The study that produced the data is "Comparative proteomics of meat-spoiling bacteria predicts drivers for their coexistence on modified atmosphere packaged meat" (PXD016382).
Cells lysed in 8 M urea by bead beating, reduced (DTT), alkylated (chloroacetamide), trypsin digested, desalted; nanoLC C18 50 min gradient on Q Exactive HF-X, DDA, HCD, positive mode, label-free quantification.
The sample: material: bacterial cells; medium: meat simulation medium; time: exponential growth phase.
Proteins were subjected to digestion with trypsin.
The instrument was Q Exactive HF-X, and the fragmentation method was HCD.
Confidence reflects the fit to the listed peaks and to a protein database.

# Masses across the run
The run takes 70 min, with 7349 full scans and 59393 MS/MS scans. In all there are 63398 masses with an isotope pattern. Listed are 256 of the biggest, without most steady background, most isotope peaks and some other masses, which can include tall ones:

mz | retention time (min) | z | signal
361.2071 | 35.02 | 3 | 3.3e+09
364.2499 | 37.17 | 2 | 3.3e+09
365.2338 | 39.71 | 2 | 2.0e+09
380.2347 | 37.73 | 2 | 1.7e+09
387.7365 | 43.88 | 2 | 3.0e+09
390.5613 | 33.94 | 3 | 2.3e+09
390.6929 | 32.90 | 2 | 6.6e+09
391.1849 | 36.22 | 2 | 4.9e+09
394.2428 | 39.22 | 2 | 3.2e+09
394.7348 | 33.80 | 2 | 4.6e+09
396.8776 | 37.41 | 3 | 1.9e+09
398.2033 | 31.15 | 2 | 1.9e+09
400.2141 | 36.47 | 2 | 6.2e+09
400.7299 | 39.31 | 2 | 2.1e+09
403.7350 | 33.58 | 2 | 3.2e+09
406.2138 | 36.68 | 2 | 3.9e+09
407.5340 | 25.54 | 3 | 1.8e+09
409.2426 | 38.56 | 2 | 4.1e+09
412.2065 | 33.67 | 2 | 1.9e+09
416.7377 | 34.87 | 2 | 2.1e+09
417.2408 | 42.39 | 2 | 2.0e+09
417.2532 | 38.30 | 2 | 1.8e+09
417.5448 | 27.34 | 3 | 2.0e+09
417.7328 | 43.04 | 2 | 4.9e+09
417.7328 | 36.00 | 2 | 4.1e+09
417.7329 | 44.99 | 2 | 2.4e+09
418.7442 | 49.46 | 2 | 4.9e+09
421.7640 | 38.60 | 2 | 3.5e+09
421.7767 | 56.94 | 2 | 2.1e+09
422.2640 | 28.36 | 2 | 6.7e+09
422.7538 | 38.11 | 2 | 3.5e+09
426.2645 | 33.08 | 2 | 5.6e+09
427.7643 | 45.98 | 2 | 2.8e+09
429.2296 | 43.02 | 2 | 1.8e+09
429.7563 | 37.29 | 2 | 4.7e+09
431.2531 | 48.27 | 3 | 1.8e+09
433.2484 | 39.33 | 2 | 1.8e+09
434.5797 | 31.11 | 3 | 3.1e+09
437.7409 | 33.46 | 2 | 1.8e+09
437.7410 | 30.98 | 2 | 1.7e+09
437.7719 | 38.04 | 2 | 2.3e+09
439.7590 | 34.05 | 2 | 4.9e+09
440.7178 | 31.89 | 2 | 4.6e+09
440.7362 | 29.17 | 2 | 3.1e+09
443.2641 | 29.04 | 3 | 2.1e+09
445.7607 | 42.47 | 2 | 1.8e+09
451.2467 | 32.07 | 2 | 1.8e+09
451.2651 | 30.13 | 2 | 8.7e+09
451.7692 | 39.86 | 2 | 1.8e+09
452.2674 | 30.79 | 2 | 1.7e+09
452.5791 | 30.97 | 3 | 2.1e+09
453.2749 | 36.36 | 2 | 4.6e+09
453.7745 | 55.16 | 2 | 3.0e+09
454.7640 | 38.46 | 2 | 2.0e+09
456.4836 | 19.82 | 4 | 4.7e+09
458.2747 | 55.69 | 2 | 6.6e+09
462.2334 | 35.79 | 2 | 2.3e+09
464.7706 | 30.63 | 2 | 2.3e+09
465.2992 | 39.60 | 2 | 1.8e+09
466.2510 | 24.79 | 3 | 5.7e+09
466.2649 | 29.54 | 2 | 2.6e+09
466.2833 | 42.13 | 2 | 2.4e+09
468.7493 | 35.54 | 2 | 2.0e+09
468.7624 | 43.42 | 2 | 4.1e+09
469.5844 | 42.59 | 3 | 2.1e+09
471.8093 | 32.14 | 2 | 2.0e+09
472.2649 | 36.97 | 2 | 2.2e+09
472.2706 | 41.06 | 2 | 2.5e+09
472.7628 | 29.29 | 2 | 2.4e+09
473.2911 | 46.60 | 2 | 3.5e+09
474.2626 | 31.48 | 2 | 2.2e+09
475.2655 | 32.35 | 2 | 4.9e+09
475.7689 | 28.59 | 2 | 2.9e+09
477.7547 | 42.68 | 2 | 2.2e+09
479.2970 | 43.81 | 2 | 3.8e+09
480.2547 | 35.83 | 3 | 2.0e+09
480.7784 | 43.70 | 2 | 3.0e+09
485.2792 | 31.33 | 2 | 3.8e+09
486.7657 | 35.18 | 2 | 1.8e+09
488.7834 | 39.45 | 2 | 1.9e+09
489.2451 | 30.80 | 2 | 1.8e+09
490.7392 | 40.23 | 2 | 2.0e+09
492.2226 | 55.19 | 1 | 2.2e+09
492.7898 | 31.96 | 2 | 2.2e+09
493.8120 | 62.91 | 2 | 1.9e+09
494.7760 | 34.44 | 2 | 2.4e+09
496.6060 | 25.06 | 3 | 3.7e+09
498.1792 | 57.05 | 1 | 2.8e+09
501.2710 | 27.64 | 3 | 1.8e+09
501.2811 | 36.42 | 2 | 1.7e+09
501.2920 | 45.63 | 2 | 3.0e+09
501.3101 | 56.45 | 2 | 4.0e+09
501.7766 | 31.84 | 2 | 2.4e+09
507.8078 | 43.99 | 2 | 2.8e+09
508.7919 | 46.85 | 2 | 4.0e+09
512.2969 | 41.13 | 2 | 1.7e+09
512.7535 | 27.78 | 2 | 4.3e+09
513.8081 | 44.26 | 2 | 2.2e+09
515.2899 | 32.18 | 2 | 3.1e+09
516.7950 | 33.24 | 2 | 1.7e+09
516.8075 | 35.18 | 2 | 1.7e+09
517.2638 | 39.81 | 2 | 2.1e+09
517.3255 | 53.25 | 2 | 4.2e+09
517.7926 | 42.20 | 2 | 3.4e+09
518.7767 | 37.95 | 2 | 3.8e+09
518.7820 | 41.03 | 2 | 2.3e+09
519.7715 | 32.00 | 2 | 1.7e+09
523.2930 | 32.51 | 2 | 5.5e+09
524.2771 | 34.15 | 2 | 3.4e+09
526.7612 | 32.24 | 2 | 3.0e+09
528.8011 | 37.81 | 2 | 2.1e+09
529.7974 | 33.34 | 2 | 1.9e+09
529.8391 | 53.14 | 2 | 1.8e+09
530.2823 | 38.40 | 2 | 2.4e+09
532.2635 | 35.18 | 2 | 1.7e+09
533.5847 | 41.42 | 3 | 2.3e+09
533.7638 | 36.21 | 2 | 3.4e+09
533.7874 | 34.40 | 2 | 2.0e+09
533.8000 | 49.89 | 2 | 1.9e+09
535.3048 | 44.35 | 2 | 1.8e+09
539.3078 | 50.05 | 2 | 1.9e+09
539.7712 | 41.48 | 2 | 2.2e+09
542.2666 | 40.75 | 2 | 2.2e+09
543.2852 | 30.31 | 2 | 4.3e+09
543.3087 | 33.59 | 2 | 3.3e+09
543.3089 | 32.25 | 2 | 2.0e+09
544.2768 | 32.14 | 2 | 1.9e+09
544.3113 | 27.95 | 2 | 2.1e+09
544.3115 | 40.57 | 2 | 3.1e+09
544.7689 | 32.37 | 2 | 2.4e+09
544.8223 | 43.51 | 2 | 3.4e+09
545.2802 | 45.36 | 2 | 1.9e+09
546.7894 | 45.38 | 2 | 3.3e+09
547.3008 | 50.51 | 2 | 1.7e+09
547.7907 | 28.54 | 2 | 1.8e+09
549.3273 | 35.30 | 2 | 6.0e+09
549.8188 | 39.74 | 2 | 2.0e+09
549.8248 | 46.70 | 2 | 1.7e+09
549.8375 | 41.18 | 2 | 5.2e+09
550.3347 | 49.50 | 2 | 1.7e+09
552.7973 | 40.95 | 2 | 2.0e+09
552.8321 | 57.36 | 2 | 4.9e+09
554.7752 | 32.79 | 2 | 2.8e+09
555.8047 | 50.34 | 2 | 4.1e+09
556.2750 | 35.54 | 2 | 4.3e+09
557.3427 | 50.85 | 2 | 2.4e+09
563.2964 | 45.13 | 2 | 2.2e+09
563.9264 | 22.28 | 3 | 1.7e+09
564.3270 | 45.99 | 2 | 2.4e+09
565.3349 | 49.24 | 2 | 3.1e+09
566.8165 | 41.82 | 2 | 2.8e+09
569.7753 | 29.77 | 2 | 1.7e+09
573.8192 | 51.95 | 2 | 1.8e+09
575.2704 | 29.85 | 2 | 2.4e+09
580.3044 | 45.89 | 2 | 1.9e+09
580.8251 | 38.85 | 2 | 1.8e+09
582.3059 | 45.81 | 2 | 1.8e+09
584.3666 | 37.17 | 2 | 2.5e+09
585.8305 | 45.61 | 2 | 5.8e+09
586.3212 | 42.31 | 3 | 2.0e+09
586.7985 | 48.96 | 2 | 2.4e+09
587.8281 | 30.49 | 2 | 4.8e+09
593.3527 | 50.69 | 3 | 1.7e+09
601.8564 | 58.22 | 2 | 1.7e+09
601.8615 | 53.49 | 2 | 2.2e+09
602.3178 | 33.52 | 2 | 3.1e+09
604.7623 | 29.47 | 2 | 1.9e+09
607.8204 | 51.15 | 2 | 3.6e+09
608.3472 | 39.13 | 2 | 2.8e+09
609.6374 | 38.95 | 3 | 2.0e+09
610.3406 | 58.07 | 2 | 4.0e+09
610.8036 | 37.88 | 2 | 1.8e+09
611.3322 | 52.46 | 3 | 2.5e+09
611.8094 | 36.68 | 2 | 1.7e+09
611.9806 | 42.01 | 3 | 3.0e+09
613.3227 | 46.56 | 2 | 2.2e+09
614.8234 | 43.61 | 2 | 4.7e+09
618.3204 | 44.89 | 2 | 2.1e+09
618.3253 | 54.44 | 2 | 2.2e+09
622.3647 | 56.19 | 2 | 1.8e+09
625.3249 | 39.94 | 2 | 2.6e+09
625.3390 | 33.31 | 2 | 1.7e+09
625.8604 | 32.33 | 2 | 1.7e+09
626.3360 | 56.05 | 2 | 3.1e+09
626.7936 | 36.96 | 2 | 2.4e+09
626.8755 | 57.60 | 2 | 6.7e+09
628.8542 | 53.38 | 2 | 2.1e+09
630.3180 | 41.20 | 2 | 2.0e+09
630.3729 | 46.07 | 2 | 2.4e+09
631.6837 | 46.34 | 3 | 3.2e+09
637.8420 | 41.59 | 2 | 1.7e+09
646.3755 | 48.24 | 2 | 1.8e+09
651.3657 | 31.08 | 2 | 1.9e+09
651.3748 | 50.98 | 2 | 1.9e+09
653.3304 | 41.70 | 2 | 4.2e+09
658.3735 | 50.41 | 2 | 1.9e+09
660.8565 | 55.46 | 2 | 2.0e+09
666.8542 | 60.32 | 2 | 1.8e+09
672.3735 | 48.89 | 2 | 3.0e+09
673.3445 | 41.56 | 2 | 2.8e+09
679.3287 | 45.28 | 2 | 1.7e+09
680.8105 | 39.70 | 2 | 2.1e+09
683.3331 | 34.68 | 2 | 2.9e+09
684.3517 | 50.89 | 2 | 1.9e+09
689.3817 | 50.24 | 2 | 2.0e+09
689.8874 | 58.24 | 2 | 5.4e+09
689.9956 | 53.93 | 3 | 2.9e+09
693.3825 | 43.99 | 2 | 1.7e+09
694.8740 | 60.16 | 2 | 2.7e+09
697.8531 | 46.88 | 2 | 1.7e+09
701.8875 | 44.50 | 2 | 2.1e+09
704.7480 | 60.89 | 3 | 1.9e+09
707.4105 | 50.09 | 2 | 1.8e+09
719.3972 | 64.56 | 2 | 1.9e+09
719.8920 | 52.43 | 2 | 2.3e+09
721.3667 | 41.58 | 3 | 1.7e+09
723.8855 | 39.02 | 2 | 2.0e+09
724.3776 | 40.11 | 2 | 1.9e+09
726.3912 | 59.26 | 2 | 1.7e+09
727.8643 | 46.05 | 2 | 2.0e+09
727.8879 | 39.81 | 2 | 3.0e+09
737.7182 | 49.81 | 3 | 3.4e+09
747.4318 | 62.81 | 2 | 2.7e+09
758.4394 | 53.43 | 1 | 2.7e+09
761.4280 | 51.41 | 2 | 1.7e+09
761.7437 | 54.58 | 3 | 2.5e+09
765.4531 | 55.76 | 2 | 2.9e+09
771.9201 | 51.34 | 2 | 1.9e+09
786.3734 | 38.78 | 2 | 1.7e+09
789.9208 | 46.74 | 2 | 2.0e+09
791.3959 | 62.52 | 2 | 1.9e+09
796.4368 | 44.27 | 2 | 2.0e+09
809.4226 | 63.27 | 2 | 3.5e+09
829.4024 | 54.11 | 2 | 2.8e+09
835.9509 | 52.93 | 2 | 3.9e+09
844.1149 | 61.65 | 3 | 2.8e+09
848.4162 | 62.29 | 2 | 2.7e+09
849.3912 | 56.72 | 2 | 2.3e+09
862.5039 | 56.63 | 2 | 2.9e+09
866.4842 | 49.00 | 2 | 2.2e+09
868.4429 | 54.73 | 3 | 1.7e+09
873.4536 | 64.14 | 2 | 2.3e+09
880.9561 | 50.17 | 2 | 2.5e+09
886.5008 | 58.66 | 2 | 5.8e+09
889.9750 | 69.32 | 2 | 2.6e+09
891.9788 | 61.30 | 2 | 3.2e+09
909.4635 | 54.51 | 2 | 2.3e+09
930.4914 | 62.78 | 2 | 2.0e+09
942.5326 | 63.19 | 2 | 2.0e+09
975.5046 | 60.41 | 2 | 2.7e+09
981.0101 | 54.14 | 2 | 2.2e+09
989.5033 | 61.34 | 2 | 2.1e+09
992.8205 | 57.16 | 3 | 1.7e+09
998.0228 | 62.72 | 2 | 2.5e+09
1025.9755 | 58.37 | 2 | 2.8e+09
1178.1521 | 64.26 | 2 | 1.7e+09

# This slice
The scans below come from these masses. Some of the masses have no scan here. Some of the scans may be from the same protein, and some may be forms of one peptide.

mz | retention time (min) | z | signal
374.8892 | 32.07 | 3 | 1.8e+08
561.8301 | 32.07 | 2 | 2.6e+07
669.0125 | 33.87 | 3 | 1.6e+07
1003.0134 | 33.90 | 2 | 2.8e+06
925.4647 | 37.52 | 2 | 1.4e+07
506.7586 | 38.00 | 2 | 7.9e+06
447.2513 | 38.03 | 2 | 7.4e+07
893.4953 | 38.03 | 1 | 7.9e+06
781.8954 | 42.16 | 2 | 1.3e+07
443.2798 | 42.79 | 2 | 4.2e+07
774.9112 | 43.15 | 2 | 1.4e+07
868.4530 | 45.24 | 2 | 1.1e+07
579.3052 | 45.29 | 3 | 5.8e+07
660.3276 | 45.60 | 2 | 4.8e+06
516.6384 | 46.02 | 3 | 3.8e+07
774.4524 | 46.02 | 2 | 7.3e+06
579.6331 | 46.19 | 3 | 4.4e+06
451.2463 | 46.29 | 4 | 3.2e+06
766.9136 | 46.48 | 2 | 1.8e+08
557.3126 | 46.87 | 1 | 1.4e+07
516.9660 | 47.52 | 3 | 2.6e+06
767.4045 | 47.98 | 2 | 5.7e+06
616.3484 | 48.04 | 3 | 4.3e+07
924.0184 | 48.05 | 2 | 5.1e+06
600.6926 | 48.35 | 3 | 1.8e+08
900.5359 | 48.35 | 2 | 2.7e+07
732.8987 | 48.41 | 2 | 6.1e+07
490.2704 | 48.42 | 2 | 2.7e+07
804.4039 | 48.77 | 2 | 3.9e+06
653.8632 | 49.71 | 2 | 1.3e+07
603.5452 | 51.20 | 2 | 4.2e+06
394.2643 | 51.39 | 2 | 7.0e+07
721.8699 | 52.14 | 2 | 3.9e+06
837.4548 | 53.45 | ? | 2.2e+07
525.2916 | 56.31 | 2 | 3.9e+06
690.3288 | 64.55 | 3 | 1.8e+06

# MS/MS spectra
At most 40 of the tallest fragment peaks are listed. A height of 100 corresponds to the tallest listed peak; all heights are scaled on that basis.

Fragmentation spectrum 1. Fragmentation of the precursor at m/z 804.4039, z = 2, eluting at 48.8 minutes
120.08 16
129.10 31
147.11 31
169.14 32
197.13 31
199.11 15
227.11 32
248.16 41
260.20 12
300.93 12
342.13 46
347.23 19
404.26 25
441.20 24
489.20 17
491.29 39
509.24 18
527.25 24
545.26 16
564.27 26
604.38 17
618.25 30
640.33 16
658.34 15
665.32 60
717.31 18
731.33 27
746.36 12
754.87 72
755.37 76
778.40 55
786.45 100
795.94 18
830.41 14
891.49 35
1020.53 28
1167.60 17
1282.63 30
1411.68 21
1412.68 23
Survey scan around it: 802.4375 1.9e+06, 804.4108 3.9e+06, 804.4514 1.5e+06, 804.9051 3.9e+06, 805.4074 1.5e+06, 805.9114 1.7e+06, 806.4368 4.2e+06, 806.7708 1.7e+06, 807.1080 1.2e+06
Peptide call: VPEDFEIITSNDTK (0.99)
Peak labels:
ion	m/z
Imm-F	120.08
y1-H2O	129.10
y1	147.11
a2	169.14
b2	197.13
int PE-CO	199.11
int PE	227.11
y2	248.16
int PED	342.13
b4	441.20
int PEDF	489.20
y5	564.27
int PEDFE	618.25
y6	665.32
b6	717.31
int PEDFEI	731.33
y13²⁺	754.87
y13²⁺ iso1	755.37
y7	778.40
b7	830.41
y8	891.49
y9	1020.53
y10	1167.60
y11	1282.63
y12	1411.68
y12 iso1	1412.68

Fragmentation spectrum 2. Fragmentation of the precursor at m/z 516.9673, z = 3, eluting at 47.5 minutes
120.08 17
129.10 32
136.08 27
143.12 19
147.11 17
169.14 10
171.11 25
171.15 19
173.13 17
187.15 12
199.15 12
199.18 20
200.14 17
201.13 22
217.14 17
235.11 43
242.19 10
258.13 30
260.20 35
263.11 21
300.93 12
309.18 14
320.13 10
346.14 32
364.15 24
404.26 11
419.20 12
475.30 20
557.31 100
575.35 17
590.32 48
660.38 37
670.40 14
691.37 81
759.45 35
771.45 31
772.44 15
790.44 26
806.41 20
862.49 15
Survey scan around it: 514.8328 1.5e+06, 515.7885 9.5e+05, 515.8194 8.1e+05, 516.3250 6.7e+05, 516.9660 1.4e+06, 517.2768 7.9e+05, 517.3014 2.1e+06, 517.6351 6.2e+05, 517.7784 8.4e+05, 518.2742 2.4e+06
Peptide call: LKDFGVVVTN(deam)ASGLK (0.99)
Peak labels:
ion	m/z
Imm-F	120.08
y1-H2O	129.10
y1	147.11
b2	242.19
y2	260.20
int DFG	320.13
y4	404.26
int DFGV	419.20
y5	475.30
y6	590.32
b6	660.38
y7	691.37
b7	759.45
y8	790.44

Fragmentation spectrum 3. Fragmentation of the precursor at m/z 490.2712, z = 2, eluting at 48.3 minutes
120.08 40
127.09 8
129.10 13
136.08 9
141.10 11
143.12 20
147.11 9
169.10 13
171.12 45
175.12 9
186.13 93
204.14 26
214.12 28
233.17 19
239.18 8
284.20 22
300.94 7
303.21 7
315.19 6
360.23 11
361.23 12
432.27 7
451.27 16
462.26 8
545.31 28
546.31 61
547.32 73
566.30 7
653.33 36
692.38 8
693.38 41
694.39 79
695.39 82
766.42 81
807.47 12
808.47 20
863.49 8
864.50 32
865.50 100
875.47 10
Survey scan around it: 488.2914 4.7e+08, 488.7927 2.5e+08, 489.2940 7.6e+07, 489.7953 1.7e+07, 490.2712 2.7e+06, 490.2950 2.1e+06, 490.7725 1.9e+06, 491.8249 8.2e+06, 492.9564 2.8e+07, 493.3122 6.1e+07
Peptide call: NVLSDLYR (0.99)
Peak labels:
ion	m/z
Imm-Y	136.08
y1	175.12
a2	186.13
b2	214.12
y3	451.27
y4	566.30
y5	653.33
y6	766.42
y7	865.50

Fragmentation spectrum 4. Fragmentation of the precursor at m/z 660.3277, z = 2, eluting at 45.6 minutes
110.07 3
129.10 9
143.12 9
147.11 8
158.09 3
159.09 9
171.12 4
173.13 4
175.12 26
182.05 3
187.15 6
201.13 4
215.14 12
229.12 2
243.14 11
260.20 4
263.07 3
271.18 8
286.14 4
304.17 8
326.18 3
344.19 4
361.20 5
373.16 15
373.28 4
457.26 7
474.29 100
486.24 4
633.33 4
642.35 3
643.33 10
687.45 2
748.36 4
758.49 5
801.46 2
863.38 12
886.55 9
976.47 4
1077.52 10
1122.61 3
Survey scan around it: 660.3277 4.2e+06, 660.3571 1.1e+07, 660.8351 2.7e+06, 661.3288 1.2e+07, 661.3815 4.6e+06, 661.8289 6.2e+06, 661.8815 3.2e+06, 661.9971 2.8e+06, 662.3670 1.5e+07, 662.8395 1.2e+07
Peptide call: LETIDDITDER (0.99)
Peak labels:
ion	m/z
y1-NH3	158.09
y1	175.12
a2	215.14
b2	243.14
y2	304.17
b3-H2O	326.18
b3	344.19
y5	633.33
y6	748.36
y7	863.38
y8	976.47
y9	1077.52
Probably co-isolated: GINM(ox)GAANSILIK/2 at m/z 659.38, with y1 147.11, b2 171.12, y2 260.20, y3 373.28, y6 687.45, y7 758.49, y9 886.55

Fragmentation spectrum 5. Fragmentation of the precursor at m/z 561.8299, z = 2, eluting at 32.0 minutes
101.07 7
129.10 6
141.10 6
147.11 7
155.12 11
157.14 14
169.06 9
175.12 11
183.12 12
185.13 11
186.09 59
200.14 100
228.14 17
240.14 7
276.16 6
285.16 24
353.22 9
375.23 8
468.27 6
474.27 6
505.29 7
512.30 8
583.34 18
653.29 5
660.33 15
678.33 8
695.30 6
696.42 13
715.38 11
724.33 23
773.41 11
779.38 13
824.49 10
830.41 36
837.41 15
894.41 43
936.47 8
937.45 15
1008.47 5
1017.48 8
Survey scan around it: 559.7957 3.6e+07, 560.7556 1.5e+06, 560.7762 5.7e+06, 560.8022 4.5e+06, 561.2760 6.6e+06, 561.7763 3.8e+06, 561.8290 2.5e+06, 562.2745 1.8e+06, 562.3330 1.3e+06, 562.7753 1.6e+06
Peptide call: IGQQIASHIR (0.90)
Peak labels:
ion	m/z
Imm-Q	101.07
y1	175.12
y8-NH3²⁺	468.27
y9²⁺	505.29
y4	512.30
y5	583.34
y6	696.42

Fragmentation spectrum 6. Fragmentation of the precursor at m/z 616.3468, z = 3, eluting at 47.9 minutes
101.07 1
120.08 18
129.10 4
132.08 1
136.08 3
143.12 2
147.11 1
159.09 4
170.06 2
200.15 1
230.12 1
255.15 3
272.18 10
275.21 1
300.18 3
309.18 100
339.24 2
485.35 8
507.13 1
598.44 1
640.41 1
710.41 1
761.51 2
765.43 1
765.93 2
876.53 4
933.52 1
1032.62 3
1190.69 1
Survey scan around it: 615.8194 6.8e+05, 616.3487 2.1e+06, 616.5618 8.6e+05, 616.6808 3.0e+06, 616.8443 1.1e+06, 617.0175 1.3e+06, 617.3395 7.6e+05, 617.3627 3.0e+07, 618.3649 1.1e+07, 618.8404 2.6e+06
Peptide call: WIQTQSAGVDYLPLKK (0.99)
Peak labels:
ion	m/z
Imm-Q	101.07
y1-H2O	129.10
Imm-Y	136.08
y1	147.11
Imm-W	159.09
a2	272.18
y2	275.21
b2	300.18
int PLK	339.24
y4	485.35
y5	598.44
y13²⁺	710.41
y6	761.51
y14-H2O²⁺	765.43
y14-NH3²⁺	765.93
y7	876.53
y9	1032.62
y11	1190.69

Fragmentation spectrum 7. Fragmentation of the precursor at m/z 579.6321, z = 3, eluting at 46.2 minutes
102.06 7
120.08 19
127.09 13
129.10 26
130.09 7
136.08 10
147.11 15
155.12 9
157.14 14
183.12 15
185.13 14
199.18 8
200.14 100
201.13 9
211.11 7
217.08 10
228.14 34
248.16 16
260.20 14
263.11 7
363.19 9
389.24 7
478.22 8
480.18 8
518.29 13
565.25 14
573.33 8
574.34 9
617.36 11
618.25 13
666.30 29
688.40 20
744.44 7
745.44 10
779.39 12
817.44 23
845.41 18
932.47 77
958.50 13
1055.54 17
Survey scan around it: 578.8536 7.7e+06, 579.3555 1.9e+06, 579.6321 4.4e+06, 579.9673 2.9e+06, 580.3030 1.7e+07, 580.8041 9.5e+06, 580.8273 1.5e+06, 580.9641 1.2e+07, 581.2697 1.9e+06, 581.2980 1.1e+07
Peptide call: KVPEDFEIITSN(deam)DTK (0.99)
Peak labels:
ion	m/z
Imm-E	102.06
Imm-F	120.08
y1-H2O	129.10
y1-NH3	130.09
y1	147.11
y2	248.16
y3	363.19
y4	478.22
y5	565.25
int PEDFE	618.25
y6	666.30
y7	779.39
b7	845.41
b8	958.50

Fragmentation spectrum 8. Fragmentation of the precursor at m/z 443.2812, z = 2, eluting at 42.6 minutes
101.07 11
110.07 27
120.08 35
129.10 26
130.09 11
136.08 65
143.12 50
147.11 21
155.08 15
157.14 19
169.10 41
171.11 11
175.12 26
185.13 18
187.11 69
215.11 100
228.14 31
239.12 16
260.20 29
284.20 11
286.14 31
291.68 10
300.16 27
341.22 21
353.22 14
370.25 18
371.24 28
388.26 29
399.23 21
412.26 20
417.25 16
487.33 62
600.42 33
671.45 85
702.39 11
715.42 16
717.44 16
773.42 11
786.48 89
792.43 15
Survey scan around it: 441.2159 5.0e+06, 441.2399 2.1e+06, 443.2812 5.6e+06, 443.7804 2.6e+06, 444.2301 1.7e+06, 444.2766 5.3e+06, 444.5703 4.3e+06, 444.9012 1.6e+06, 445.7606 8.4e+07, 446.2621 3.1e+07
Peptide call: VDALVQIK (0.99)
Peak labels:
ion	m/z
Imm-Q	101.07
y1-H2O	129.10
y1-NH3	130.09
y1	147.11
int AL-CO	157.14
int AL	185.13
a2	187.11
b2	215.11
int VQ	228.14
y2	260.20
int ALV	284.20
b3	286.14
int DAL	300.16
int LVQ	341.22
y3-H2O	370.25
y3-NH3	371.24
y3	388.26
b4	399.23
int ALVQ	412.26
y4	487.33
y5	600.42
y6	671.45
y7	786.48

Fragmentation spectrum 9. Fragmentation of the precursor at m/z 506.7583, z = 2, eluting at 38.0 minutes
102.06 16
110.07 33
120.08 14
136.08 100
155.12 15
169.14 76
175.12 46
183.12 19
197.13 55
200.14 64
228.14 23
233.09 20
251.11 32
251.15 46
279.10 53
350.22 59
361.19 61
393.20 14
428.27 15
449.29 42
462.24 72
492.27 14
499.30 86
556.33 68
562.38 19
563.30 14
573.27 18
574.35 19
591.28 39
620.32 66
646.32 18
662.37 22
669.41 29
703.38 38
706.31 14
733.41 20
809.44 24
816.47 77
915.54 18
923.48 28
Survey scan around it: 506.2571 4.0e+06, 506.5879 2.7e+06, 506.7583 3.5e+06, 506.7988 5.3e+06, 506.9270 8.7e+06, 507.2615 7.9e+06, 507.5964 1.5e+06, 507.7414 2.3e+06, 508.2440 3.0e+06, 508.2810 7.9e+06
Peptide call: YDIGAVAM(ox)R with an M+1 precursor (0.99)
Peak labels:
ion	m/z
Imm-Y	136.08
y1	175.12
int GAV	228.14
a2	251.11
b2	279.10
y3	393.20
y4-CH4SO	428.27
y4	492.27
y5-CH4SO	499.30
y6-CH4SO	556.33
y5	563.30
y6	620.32
y7-CH4SO	669.41
y7	733.41

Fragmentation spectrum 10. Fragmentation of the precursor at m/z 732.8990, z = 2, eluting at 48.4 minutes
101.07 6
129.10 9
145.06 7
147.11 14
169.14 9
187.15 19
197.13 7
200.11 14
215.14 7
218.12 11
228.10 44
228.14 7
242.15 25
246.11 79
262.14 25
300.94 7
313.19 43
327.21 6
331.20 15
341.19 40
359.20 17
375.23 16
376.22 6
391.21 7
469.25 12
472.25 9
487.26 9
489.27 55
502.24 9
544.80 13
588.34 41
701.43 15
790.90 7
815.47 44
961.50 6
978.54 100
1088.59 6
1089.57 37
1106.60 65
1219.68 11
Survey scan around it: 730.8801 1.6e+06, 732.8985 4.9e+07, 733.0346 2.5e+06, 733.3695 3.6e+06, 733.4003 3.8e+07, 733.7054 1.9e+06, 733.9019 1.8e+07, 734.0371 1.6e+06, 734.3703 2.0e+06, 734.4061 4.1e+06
Peptide call: SGTIQYNIVNLDK (0.99)
Peak labels:
ion	m/z
Imm-Q	101.07
y1-H2O	129.10
b2	145.06
y1	147.11
int TI-CO	187.15
int TI-H2O	197.13
int TI	215.14
a3	218.12
b3-H2O	228.10
int NI	228.14
int IQ	242.15
b3	246.11
y2	262.14
int NIV	327.21
a4	331.20
b4-H2O	341.19
b4	359.20
y3	375.23
int YNI	391.21
b5-H2O	469.25
y4-NH3	472.25
b5	487.26
y4	489.27
y9-H2O²⁺	544.80
y5	588.34
y6	701.43
y7	815.47
y8	978.54
y9-H2O	1088.59
y9-NH3	1089.57
y9	1106.60
y10	1219.68

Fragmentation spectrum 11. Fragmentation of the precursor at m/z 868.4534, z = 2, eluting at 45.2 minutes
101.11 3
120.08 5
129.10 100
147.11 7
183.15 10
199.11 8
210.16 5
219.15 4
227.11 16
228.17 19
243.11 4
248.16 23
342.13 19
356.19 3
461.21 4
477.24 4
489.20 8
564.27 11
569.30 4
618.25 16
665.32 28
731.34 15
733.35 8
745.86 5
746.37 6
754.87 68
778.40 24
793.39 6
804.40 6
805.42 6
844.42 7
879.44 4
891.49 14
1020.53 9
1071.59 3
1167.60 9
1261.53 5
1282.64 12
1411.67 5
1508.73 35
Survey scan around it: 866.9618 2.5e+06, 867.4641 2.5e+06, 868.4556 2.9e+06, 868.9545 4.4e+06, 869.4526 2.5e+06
Relative to scan 7, this peptide measures about 0.98 Da lighter. Recurring here: scan 7's y1 and y2. Shifted by that mass: scan 7's y4 to 477.24, y5 to 564.27, y6 to 665.32, y7 to 778.40.
Peptide call: KVPEDFEIITSNDTK (0.99)
Peak labels:
ion	m/z
a1	101.11
Imm-F	120.08
y1-H2O	129.10
y1	147.11
int PE-CO	199.11
b2-H2O	210.16
int PE	227.11
b2	228.17
y2	248.16
int PED	342.13
y4	477.24
int PEDF	489.20
y5	564.27
b5	569.30
int PEDFE	618.25
y6	665.32
int PEDFEI	731.34
y13-H2O²⁺	745.86
y13-H2O²⁺ iso1	746.37
y13²⁺	754.87
y7	778.40
y14²⁺	804.40
y8	891.49
y9	1020.53
b9	1071.59
y10	1167.60
y11	1282.64
y12	1411.67
y13	1508.73

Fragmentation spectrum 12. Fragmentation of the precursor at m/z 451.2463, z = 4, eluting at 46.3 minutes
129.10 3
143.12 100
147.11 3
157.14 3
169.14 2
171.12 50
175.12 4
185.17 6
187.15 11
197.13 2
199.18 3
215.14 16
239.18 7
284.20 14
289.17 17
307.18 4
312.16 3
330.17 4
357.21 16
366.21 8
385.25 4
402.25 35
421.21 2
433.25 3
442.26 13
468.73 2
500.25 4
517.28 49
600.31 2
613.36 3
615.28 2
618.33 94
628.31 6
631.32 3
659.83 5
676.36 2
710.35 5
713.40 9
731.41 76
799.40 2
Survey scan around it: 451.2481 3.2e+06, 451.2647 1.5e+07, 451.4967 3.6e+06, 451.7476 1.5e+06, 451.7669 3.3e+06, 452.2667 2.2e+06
Peptide call: VAIVTGPVEHAIN(deam)GMHR (0.98)
Peak labels:
ion	m/z
a2	143.12
b2	171.12
y1	175.12
b3	284.20
int AIVT	385.25
y11³⁺	421.21
y8²⁺	468.73
y4	500.25
y5	615.28
y11²⁺	631.32
y12²⁺	659.83
y13²⁺	710.35
y7	799.40

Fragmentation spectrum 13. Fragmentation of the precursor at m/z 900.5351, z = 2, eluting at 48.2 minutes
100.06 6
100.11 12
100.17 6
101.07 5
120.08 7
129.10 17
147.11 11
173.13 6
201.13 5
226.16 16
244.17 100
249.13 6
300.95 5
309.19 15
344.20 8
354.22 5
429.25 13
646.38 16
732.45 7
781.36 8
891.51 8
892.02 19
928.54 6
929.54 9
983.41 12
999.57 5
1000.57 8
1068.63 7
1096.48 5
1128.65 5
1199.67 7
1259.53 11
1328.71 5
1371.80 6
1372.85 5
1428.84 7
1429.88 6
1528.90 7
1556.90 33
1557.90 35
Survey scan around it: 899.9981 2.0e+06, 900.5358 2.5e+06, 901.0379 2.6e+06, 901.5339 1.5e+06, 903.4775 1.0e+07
Peptide call: FTIITRPQITSIGQPK (0.90)
Peak labels:
ion	m/z
Imm-Q	101.07
Imm-F	120.08
y1-H2O	129.10
y1	147.11
int SI-CO	173.13
int SI	201.13
y2-H2O	226.16
y2	244.17
b2	249.13
b3-H2O	344.20
y3-H2O	354.22
y4	429.25
b6	732.45
p-NH3²⁺	892.02
y10	1068.63
b13	1428.84
a14	1528.90
b14	1556.90
b14 iso1	1557.90

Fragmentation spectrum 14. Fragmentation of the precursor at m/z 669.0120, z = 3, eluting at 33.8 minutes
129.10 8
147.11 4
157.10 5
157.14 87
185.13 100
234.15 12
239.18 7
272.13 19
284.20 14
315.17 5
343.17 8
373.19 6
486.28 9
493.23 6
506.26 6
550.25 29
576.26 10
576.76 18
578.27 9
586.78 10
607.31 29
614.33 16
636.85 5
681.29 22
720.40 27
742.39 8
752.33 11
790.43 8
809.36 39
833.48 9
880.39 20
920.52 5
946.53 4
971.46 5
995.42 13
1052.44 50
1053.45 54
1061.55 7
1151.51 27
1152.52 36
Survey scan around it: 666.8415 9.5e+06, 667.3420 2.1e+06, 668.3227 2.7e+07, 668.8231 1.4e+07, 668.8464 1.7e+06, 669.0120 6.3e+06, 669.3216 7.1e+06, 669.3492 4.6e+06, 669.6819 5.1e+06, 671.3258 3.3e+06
Peptide call: RTDLQQNDNSLITSNSAK (0.99)
Peak labels:
ion	m/z
y1-H2O	129.10
y1	147.11
b3	373.19
b4	486.28
y5	506.26
b10²⁺	586.78
y6	607.31
b5	614.33
y7	720.40
b6	742.39
y8	833.48
y9	920.52
b8	971.46
Probably co-isolated: AIVGDAGAMGGSDSK/2 at m/z 668.32, with b2 185.13, y2 234.15, b3 284.20, y5 493.23, y6 550.25, y7 681.29, y8 752.33, y9 809.36, y10 880.39, y11 995.42, y12 1052.44, y13 1151.51

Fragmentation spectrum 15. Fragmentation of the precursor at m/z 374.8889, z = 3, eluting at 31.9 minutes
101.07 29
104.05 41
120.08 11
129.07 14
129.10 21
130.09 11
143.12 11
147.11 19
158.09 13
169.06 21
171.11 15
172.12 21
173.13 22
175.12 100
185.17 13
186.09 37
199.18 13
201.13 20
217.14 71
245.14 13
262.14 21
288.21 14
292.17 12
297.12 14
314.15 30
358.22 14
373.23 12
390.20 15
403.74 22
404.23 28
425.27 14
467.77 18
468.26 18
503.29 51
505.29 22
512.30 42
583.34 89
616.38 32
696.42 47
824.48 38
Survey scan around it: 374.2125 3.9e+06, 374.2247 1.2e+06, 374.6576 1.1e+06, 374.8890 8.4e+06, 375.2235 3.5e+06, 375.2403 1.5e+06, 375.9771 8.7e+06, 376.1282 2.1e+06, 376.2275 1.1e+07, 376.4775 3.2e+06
The same neutral mass as scan 5, in a different charge state and at about the same time. Recurring here: that scan's y1, y4, y5, y6 and y9²⁺.
Peptide call: IGQQIASHIR (0.99)
Peak labels:
ion	m/z
Imm-Q	101.07
a2	143.12
y1-NH3	158.09
b2	171.11
y1	175.12
int GQ	186.09
y2	288.21
y5²⁺	292.17
int GQQ	314.15
y7-H2O²⁺	403.74
y7-NH3²⁺	404.23
y3	425.27
y8-H2O²⁺	467.77
y8-NH3²⁺	468.26
y9²⁺	505.29
y4	512.30
y5	583.34
y6	696.42
y7	824.48

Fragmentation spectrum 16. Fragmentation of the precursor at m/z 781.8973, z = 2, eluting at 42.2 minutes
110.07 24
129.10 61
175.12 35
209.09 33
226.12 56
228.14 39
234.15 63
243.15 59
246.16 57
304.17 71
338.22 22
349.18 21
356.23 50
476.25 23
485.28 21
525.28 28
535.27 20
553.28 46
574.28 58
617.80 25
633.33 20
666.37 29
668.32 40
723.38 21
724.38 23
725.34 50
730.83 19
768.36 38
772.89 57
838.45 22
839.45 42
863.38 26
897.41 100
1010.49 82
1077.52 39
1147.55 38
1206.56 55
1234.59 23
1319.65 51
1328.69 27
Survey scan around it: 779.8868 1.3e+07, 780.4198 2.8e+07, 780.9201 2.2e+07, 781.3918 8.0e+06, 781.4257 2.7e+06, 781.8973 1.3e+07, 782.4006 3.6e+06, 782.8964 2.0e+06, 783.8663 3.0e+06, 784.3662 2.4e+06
Peptide call: NKLETIDDITDER with an M+1 precursor (0.99)
Peak labels:
ion	m/z
y1	175.12
b2-NH3	226.12
b2	243.15
y2	304.17
b3-H2O	338.22
b3	356.23
b4	485.28
y5	633.33
y12²⁺	724.38
p-NH3²⁺	772.89
y7	863.38
y9	1077.52
y10	1206.56
y11	1319.65

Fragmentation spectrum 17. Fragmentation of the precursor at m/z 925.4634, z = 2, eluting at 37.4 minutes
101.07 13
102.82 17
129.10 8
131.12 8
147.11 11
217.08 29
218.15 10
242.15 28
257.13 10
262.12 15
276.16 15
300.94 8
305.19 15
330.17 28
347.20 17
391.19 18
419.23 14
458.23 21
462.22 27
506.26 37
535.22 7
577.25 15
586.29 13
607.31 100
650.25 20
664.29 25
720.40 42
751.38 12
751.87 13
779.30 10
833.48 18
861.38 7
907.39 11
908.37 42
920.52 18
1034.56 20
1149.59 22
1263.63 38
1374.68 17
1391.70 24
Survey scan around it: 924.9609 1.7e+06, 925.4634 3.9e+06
Peptide call: TDLQQNDNSLITSNSAK with an M+1 precursor (0.99)
Peak labels:
ion	m/z
Imm-Q	101.07
y1-H2O	129.10
y1	147.11
b2	217.08
y2	218.15
int LQ	242.15
int QQ	257.13
y3	305.19
b3	330.17
y4	419.23
b4	458.23
y5	506.26
b5	586.29
y6	607.31
y7	720.40
y14-H2O²⁺	751.38
y14-NH3²⁺	751.87
y8	833.48
y9	920.52
y10	1034.56
y11	1149.59
y12	1263.63
y13-NH3	1374.68
y13	1391.70

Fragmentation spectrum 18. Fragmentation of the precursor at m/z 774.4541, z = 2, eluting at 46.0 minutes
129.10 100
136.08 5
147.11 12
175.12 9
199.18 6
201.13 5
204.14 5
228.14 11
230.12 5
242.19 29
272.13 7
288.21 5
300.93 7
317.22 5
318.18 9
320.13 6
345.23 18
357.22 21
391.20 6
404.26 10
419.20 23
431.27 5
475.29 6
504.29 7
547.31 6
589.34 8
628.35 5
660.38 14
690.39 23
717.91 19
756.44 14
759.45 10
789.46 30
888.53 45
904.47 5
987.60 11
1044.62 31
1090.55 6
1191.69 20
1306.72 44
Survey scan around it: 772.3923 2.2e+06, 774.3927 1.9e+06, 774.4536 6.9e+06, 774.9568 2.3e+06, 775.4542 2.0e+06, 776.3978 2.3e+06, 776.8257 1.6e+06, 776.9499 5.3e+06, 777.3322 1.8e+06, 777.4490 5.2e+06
Compared with scan 2, this peptide measures about 0.99 Da lighter. Recurring here: that scan's b2, b6, b7, y1, y4 and y5. Shifted by that mass: scan 2's y6 to 589.34, y7 to 690.39, y8 to 789.46.
Peptide call: LKDFGVVVTNASGLK (0.99)
Peak labels:
ion	m/z
y1-H2O	129.10
y1	147.11
int VT	201.13
b2	242.19
y3	317.22
int DFG	320.13
b3	357.22
int KDF	391.20
y4	404.26
int DFGV	419.20
y5	475.29
b4	504.29
y6	589.34
b6	660.38
y7	690.39
y14²⁺	717.91
b7	759.45
y8	789.46
y9	888.53
y10	987.60
y11	1044.62
y12	1191.69
y13	1306.72

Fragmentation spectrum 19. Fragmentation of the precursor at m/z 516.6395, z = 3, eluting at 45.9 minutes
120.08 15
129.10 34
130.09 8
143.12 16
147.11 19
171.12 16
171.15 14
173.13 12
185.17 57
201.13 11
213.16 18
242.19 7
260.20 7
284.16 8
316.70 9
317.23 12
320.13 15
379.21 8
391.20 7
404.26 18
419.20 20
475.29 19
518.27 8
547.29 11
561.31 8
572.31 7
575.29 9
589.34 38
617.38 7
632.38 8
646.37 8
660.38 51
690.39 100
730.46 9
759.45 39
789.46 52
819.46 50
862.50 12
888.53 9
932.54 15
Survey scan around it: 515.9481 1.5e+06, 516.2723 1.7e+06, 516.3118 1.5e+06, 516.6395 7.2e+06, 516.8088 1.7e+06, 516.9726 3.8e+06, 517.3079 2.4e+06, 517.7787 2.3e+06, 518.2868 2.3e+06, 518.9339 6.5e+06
The same neutral mass as scan 18, in a different charge state and at about the same time. Recurring here: that scan's y1, y3, y4, y5, y6, y7, y8 and y9.
Peptide call: LKDFGVVVTNASGLK (0.99)
Peak labels:
ion	m/z
Imm-F	120.08
y1-H2O	129.10
y1-NH3	130.09
int GL-CO	143.12
y1	147.11
int GL	171.12
int VT-CO	173.13
int VT	201.13
b2	242.19
y2	260.20
y3	317.23
int DFG	320.13
int KDF	391.20
y4	404.26
int DFGV	419.20
y5	475.29
b5	561.31
y6-NH3	572.31
y6	589.34
a6	632.38
b6	660.38
y7	690.39
b7	759.45
y8	789.46
y9	888.53

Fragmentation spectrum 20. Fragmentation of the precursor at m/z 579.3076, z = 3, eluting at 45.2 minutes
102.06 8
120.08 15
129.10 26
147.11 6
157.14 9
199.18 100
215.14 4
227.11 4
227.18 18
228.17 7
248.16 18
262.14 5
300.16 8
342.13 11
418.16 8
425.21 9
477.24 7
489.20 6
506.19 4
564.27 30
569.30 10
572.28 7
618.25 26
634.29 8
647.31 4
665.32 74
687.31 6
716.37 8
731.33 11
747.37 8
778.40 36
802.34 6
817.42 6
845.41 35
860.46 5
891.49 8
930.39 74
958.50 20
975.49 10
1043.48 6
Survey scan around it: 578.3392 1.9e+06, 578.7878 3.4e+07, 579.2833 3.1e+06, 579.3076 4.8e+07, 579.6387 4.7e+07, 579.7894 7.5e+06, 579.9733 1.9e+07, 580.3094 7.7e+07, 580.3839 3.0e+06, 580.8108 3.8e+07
Same neutral mass as scan 11, at another charge and at about the same time. Recurring here: scan 11's b5, y1, y2, y4, y5, y6, y7 and y8.
Peptide call: KVPEDFEIITSNDTK (0.90)
Peak labels:
ion	m/z
Imm-E	102.06
Imm-F	120.08
y1-H2O	129.10
y1	147.11
int IT	215.14
int PE	227.11
b2	228.17
y2	248.16
int PED	342.13
int TSND	418.16
y4	477.24
int PEDF	489.20
y5	564.27
b5	569.30
int PEDFE	618.25
y6-H2O	647.31
y6	665.32
b6	716.37
int PEDFEI	731.33
y7	778.40
a7	817.42
b7	845.41
y8	891.49
b8	958.50
Probably co-isolated: LIGADDFYDK/2 at m/z 578.79, with b2 227.18, y2 262.14, y3 425.21, y4 572.28, y5 687.31, y6 802.34, y8 930.39, y9 1043.48

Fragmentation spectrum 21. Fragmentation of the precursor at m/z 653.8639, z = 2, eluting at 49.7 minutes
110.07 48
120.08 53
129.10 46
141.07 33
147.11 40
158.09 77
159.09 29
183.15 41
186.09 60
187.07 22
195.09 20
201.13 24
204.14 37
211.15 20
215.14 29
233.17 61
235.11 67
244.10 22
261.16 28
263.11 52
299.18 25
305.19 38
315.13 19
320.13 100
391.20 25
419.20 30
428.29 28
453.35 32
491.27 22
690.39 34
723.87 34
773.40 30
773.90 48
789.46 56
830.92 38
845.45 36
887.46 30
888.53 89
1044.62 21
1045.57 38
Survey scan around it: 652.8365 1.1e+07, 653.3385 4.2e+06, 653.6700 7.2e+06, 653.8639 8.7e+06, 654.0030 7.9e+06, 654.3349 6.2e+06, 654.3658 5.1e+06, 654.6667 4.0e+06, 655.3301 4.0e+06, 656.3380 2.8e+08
Compared with scan 18, the neutral mass is about 241.18 Da lighter. Shared peaks include scan 18's y1, y7, y8, y9 and y11. Shifted by that mass: scan 18's b4 to 263.11 (b2 here), b6 to 419.20 (b4 here).
Peptide call: DFGVVVTNASGLK (0.99)
Peak labels:
ion	m/z
Imm-F	120.08
y1-H2O	129.10
y1	147.11
a2	235.11
b2	263.11
b3	320.13
a4	391.20
b4	419.20
y7	690.39
y8	789.46
y9	888.53
y11	1044.62

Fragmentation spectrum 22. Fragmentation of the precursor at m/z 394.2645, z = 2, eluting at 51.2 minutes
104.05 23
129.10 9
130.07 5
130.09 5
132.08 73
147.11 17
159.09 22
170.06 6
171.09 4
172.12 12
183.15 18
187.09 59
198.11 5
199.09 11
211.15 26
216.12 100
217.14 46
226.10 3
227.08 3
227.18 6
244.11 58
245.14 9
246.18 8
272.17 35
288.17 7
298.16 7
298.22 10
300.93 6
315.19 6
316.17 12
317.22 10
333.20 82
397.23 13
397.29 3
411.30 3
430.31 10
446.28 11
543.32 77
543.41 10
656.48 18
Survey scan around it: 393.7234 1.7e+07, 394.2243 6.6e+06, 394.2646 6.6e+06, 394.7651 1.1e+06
Peptide call: MLLLAVK (0.99)
Peak labels:
ion	m/z
Imm-M	104.05
y1-H2O	129.10
y1-NH3	130.09
y1	147.11
a2	217.14
b2	245.14
y2	246.18
y3	317.22
y4	430.31
y6	656.48

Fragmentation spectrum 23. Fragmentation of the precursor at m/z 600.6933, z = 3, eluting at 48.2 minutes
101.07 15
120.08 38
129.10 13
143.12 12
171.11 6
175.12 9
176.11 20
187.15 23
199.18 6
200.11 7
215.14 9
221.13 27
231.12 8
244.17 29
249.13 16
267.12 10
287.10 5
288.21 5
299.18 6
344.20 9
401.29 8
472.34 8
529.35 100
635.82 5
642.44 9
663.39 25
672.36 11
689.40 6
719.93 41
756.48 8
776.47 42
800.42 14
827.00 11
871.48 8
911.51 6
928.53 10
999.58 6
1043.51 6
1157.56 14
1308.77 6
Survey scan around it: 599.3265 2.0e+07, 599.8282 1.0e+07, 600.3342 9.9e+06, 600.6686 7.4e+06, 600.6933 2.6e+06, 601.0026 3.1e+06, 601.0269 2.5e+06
Peptide call: FTIITRPQITSIGQPK (0.90)
Peak labels:
ion	m/z
Imm-Q	101.07
Imm-F	120.08
y1-H2O	129.10
a2	221.13
b2-H2O	231.12
y2	244.17
b2	249.13
int IGQ	299.18
b3-H2O	344.20
y12²⁺	663.39
y13²⁺	719.93
y14²⁺	776.47
y15²⁺	827.00
Probably co-isolated: KTLEEAQAGDNIGALLR/3 at m/z 600.34, with y1 175.12, y2 288.21, y3 401.29, y5 529.35, y6 642.44, b6 672.36, y7 756.48, b7 800.42, y9 928.53, y10 999.58, b10 1043.51, b11 1157.56

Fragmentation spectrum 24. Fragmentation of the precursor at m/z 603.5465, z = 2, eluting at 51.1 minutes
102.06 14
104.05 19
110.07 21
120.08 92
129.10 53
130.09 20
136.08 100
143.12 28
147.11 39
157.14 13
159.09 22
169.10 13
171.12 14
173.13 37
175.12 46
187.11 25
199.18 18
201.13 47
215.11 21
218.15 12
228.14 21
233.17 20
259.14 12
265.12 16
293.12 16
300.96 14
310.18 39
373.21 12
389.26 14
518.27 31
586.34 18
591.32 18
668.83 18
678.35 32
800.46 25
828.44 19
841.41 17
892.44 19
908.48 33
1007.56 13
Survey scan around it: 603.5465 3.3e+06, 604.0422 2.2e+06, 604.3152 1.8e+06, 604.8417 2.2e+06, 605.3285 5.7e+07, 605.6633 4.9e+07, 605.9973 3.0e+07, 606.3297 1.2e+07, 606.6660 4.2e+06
Peptide call: none found

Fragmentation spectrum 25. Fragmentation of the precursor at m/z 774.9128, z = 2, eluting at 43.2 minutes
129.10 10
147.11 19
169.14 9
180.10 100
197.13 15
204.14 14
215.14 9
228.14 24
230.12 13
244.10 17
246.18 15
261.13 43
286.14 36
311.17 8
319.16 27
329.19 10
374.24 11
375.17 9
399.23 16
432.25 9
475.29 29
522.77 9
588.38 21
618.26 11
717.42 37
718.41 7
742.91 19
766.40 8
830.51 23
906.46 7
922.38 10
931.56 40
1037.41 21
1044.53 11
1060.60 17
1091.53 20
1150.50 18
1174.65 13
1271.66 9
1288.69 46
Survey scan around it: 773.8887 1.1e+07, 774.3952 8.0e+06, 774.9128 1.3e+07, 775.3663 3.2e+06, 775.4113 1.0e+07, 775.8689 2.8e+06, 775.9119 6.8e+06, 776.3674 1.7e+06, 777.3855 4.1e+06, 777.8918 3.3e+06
Peptide call: LM(ox)NNETIELTQVK (0.99)
Peak labels:
ion	m/z
y1-H2O	129.10
y1	147.11
b2-CH4SO	197.13
int TI	215.14
int QV	228.14
int TQ	230.12
y2	246.18
b2	261.13
b3-CH4SO	311.17
int TQV	329.19
y3	374.24
b3	375.17
y4	475.29
y5	588.38
b5	618.26
y6	717.42
p-CH4SO²⁺	742.91
p-NH3²⁺	766.40
y7	830.51
y8	931.56
y9	1060.60
y10	1174.65
y11-NH3	1271.66
y11	1288.69

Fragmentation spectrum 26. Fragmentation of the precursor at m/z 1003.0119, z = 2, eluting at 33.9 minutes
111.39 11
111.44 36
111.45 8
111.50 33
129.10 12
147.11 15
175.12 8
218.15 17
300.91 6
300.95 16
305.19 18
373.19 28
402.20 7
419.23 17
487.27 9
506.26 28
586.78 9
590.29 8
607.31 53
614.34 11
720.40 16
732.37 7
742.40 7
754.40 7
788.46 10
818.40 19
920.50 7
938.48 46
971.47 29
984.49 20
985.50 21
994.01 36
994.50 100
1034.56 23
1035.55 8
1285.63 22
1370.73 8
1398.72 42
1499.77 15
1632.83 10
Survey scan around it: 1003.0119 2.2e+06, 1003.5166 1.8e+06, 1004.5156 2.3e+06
The same neutral mass as scan 14, at another charge and at about the same time. Recurring here: that scan's b5, b6, b8, b10²⁺, y1, y5, y6 and y7.
Peptide call: RTDLQQNDNSLITSNSAK (0.99)
Peak labels:
ion	m/z
y1-H2O	129.10
y1	147.11
y2	218.15
y3	305.19
b3	373.19
y4-NH3	402.20
y4	419.23
y5	506.26
b10²⁺	586.78
y6-NH3	590.29
y6	607.31
b5	614.34
y7	720.40
b6	742.40
b8	971.47
p-H2O²⁺	994.01
p-NH3²⁺	994.50
y10	1034.56
b11	1285.63
a12	1370.73
b12	1398.72
b13	1499.77
y15	1632.83

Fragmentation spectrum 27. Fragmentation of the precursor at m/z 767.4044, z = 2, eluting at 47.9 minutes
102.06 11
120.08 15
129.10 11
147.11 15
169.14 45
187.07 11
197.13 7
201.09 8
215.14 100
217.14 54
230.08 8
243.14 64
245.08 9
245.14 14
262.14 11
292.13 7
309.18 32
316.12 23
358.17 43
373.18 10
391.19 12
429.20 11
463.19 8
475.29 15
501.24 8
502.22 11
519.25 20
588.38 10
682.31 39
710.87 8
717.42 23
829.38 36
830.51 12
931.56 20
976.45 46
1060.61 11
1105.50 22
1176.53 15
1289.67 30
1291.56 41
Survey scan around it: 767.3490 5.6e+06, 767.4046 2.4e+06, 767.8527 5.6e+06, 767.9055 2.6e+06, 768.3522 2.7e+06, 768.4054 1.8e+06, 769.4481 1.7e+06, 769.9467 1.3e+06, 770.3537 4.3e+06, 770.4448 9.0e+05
Compared with scan 25, the neutral mass is about 15.02 Da lighter. The peaks in common include scan 25's y1, y4, y5, y6, y7, y8 and y9.
Peptide call: LMN(deam)NETIELTQVK (0.65); or LMNN(deam)ETIELTQVK (0.35)
These differ only in where the modification sits.
Peak labels, assuming the first:
ion	m/z
Imm-E	102.06
y1-H2O	129.10
y1	147.11
a2	217.14
b2	245.14
y4	475.29
y5	588.38
y12²⁺	710.87
y6	717.42
y7	830.51
y8	931.56
y9	1060.61
y11	1289.67

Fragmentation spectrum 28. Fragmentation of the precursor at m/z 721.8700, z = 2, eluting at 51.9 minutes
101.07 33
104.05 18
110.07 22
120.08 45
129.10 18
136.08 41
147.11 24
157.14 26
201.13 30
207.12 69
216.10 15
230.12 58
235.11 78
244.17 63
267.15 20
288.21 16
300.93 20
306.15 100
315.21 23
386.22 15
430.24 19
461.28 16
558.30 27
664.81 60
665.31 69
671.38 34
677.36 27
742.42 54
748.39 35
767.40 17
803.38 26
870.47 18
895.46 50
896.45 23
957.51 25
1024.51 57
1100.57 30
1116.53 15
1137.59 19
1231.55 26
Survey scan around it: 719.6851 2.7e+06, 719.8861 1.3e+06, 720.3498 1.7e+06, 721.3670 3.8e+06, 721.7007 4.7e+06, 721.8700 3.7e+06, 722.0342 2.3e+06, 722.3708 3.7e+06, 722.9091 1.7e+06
Peptide call: SFAIEFASESNIK (0.99)
Peak labels:
ion	m/z
Imm-F	120.08
y1-H2O	129.10
y1	147.11
a2	207.12
b2	235.11
b3	306.15
y4	461.28
y6	677.36
y7	748.39
y8	895.46
y9	1024.51
y10	1137.59

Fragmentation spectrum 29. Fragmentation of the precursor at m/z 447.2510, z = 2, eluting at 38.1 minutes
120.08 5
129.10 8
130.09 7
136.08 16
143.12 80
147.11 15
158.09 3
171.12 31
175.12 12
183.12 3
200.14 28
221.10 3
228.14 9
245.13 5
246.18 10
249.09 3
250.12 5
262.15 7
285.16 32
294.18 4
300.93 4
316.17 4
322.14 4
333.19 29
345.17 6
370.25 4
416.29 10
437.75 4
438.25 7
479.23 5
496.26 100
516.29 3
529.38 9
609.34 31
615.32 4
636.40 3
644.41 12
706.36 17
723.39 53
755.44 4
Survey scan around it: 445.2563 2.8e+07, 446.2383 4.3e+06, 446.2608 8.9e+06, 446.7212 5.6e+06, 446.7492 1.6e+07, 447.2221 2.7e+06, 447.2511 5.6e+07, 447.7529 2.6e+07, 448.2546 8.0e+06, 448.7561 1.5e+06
Peptide call: GLNIYASR (0.99)
Peak labels:
ion	m/z
Imm-Y	136.08
a2	143.12
y1-NH3	158.09
b2	171.12
y1	175.12
int LN-CO	200.14
int LN	228.14
y2-NH3	245.13
y2	262.15
b3	285.16
y3-NH3	316.17
int YAS	322.14
y3	333.19
p-H2O²⁺	438.25
y4-NH3	479.23
y4	496.26
y5	609.34
b6-NH3	615.32
y6-NH3	706.36
y6	723.39

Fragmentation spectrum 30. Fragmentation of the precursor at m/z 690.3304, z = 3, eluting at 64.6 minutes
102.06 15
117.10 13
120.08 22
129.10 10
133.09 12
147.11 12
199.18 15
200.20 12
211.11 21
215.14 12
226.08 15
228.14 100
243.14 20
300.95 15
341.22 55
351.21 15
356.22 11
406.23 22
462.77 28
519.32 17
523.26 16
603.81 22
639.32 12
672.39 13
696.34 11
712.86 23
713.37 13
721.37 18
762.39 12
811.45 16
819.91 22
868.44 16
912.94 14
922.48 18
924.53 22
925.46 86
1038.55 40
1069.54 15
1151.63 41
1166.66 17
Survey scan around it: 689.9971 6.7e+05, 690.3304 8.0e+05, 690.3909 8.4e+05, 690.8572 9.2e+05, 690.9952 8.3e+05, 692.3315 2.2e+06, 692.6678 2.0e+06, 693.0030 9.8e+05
Peptide call: unassigned

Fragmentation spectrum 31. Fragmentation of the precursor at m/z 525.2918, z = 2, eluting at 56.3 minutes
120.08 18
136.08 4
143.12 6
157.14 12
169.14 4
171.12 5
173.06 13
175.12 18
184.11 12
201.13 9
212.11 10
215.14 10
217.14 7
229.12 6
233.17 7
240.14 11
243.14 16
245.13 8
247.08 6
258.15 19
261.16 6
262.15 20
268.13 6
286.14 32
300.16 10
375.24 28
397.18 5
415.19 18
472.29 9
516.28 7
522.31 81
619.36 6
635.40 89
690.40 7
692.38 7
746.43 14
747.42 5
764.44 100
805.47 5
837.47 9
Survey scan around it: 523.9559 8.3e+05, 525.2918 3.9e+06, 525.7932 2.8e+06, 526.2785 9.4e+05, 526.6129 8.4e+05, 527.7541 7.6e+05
Peptide call: N(deam)GLELFISR (0.98)
Peak labels:
ion	m/z
Imm-F	120.08
int GL-CO	143.12
int GL	171.12
b2	173.06
y1	175.12
int IS	201.13
int LE-CO	215.14
int LF-CO	233.17
int LE	243.14
y2-NH3	245.13
a3	258.15
int LF	261.16
y2	262.15
b3-H2O	268.13
b3	286.14
int GLE	300.16
y3	375.24
b4-H2O	397.18
b4	415.19
p-H2O²⁺	516.28
y4	522.31
y5	635.40
y6-H2O	746.43
y6	764.44

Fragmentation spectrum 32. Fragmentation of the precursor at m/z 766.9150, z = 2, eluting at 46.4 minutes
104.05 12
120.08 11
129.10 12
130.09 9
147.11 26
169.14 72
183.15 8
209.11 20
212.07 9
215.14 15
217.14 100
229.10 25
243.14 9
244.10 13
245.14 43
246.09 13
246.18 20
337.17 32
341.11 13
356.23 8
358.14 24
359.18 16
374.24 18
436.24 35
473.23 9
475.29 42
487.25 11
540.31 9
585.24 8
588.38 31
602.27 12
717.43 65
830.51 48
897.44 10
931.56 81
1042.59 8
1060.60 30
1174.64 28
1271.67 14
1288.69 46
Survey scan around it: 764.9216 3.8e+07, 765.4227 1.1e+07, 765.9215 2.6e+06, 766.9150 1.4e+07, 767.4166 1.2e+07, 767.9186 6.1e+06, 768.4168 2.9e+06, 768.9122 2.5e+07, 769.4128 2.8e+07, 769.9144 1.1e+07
Compared with scan 25, the neutral mass is about 16.00 Da lighter. Recurring here: scan 25's y4, y5, y6, y7, y8, y9, y10 and y11. Moved by the same mass: scan 25's b2 to 245.14, b3 to 359.18, b5 to 602.27.
Peptide call: LMNNETIELTQVK (0.99)
Peak labels:
ion	m/z
Imm-M	104.05
y1-H2O	129.10
y1-NH3	130.09
y1	147.11
int TI	215.14
a2	217.14
int NN	229.10
int IE	243.14
int NE	244.10
b2	245.14
int MN	246.09
y2	246.18
y3-H2O	356.23
int NNE	358.14
b3	359.18
y3	374.24
b4	473.23
y4	475.29
b5-NH3	585.24
y5	588.38
b5	602.27
y6	717.43
y7	830.51
y8	931.56
y9-H2O	1042.59
y9	1060.60
y10	1174.64
y11-NH3	1271.67
y11	1288.69

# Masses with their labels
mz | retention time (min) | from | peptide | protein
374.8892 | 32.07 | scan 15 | IGQQIASHIR | D-3-phosphoglycerate dehydrogenase (A0ABM9V0Q5)
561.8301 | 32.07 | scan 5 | IGQQIASHIR | D-3-phosphoglycerate dehydrogenase (A0ABM9V0Q5)
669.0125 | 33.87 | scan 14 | RTDLQQNDNSLITSNSAK | Adaptor protein MecA (A0A9Q3XSN9)
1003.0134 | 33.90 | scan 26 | RTDLQQNDNSLITSNSAK | Adaptor protein MecA (A0A9Q3XSN9)
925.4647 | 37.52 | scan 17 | TDLQQNDNSLITSNSAK with an M+1 precursor | Adaptor protein MecA (A0A9Q3XSN9)
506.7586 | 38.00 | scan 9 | YDIGAVAM(ox)R with an M+1 precursor | ccpA
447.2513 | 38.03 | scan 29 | GLNIYASR | D-3-phosphoglycerate dehydrogenase (A0ABM9V0Q5)
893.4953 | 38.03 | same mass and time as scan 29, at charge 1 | GLNIYASR | D-3-phosphoglycerate dehydrogenase (A0ABM9V0Q5)
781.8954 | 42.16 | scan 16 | NKLETIDDITDER with an M+1 precursor | Adaptor protein MecA (A0A9Q3XSN9)
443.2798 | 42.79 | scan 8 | VDALVQIK | Adaptor protein MecA (A0A9Q3XSN9)
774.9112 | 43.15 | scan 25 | LM(ox)NNETIELTQVK | ccpA
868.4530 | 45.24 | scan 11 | KVPEDFEIITSNDTK | ccpA
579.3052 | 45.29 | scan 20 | KVPEDFEIITSNDTK | ccpA
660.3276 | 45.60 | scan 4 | LETIDDITDER | Adaptor protein MecA (A0A9Q3XSN9)
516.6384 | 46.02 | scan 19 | LKDFGVVVTNASGLK | D-3-phosphoglycerate dehydrogenase (A0ABM9V0Q5)
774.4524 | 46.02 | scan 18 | LKDFGVVVTNASGLK | D-3-phosphoglycerate dehydrogenase (A0ABM9V0Q5)
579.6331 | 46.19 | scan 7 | KVPEDFEIITSN(deam)DTK | ccpA
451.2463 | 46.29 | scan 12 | VAIVTGPVEHAIN(deam)GMHR | ccpA
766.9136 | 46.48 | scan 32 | LMNNETIELTQVK | ccpA
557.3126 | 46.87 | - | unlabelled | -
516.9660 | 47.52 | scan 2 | LKDFGVVVTN(deam)ASGLK | D-3-phosphoglycerate dehydrogenase (A0ABM9V0Q5)
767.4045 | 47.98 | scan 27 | LMN(deam)NETIELTQVK (site uncertain) | ccpA
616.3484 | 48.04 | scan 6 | WIQTQSAGVDYLPLKK | D-3-phosphoglycerate dehydrogenase (A0ABM9V0Q5)
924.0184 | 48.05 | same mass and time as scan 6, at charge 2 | WIQTQSAGVDYLPLKK | D-3-phosphoglycerate dehydrogenase (A0ABM9V0Q5)
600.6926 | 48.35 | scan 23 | FTIITRPQITSIGQPK | ccpA
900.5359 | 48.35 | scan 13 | FTIITRPQITSIGQPK | ccpA
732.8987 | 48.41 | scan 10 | SGTIQYNIVNLDK | D-3-phosphoglycerate dehydrogenase (A0ABM9V0Q5)
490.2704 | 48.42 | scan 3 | NVLSDLYR | Adaptor protein MecA (A0A9Q3XSN9)
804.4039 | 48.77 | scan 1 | VPEDFEIITSNDTK | ccpA
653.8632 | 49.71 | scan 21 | DFGVVVTNASGLK | D-3-phosphoglycerate dehydrogenase (A0ABM9V0Q5)
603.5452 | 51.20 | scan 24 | unlabelled | -
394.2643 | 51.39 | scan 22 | MLLLAVK | D-3-phosphoglycerate dehydrogenase (A0ABM9V0Q5)
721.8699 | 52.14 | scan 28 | SFAIEFASESNIK | Adaptor protein MecA (A0A9Q3XSN9)
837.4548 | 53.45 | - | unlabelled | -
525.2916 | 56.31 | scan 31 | N(deam)GLELFISR | Adaptor protein MecA (A0A9Q3XSN9)
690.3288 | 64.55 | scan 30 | unlabelled | -

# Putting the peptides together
- Scans 1, 7, 9, 11, 12, 13, 20, 23, 25, 27 and 32: 6 peptides of Catabolite control protein A (ccpA, A0A9Q3SUY3). These scans cover residues 184-200, 266-305 and 310-322 of its 335 residues.
- Scans 2, 5, 6, 10, 15, 18, 19, 21, 22 and 29: 7 peptides of D-3-phosphoglycerate dehydrogenase (C122C_1263, A0ABM9V0Q5). These scans cover residues 1-7, 62-92, 110-117, 142-151 and 299-311 of its 313 residues.
- Scans 3, 4, 8, 14, 16, 17, 26, 28 and 31: 8 peptides of Adaptor protein MecA (C122C_2005, A0A9Q3XSN9). These scans cover residues 69-77, 97-127, 164-171, 197-209 and 223-230 of its 234 residues.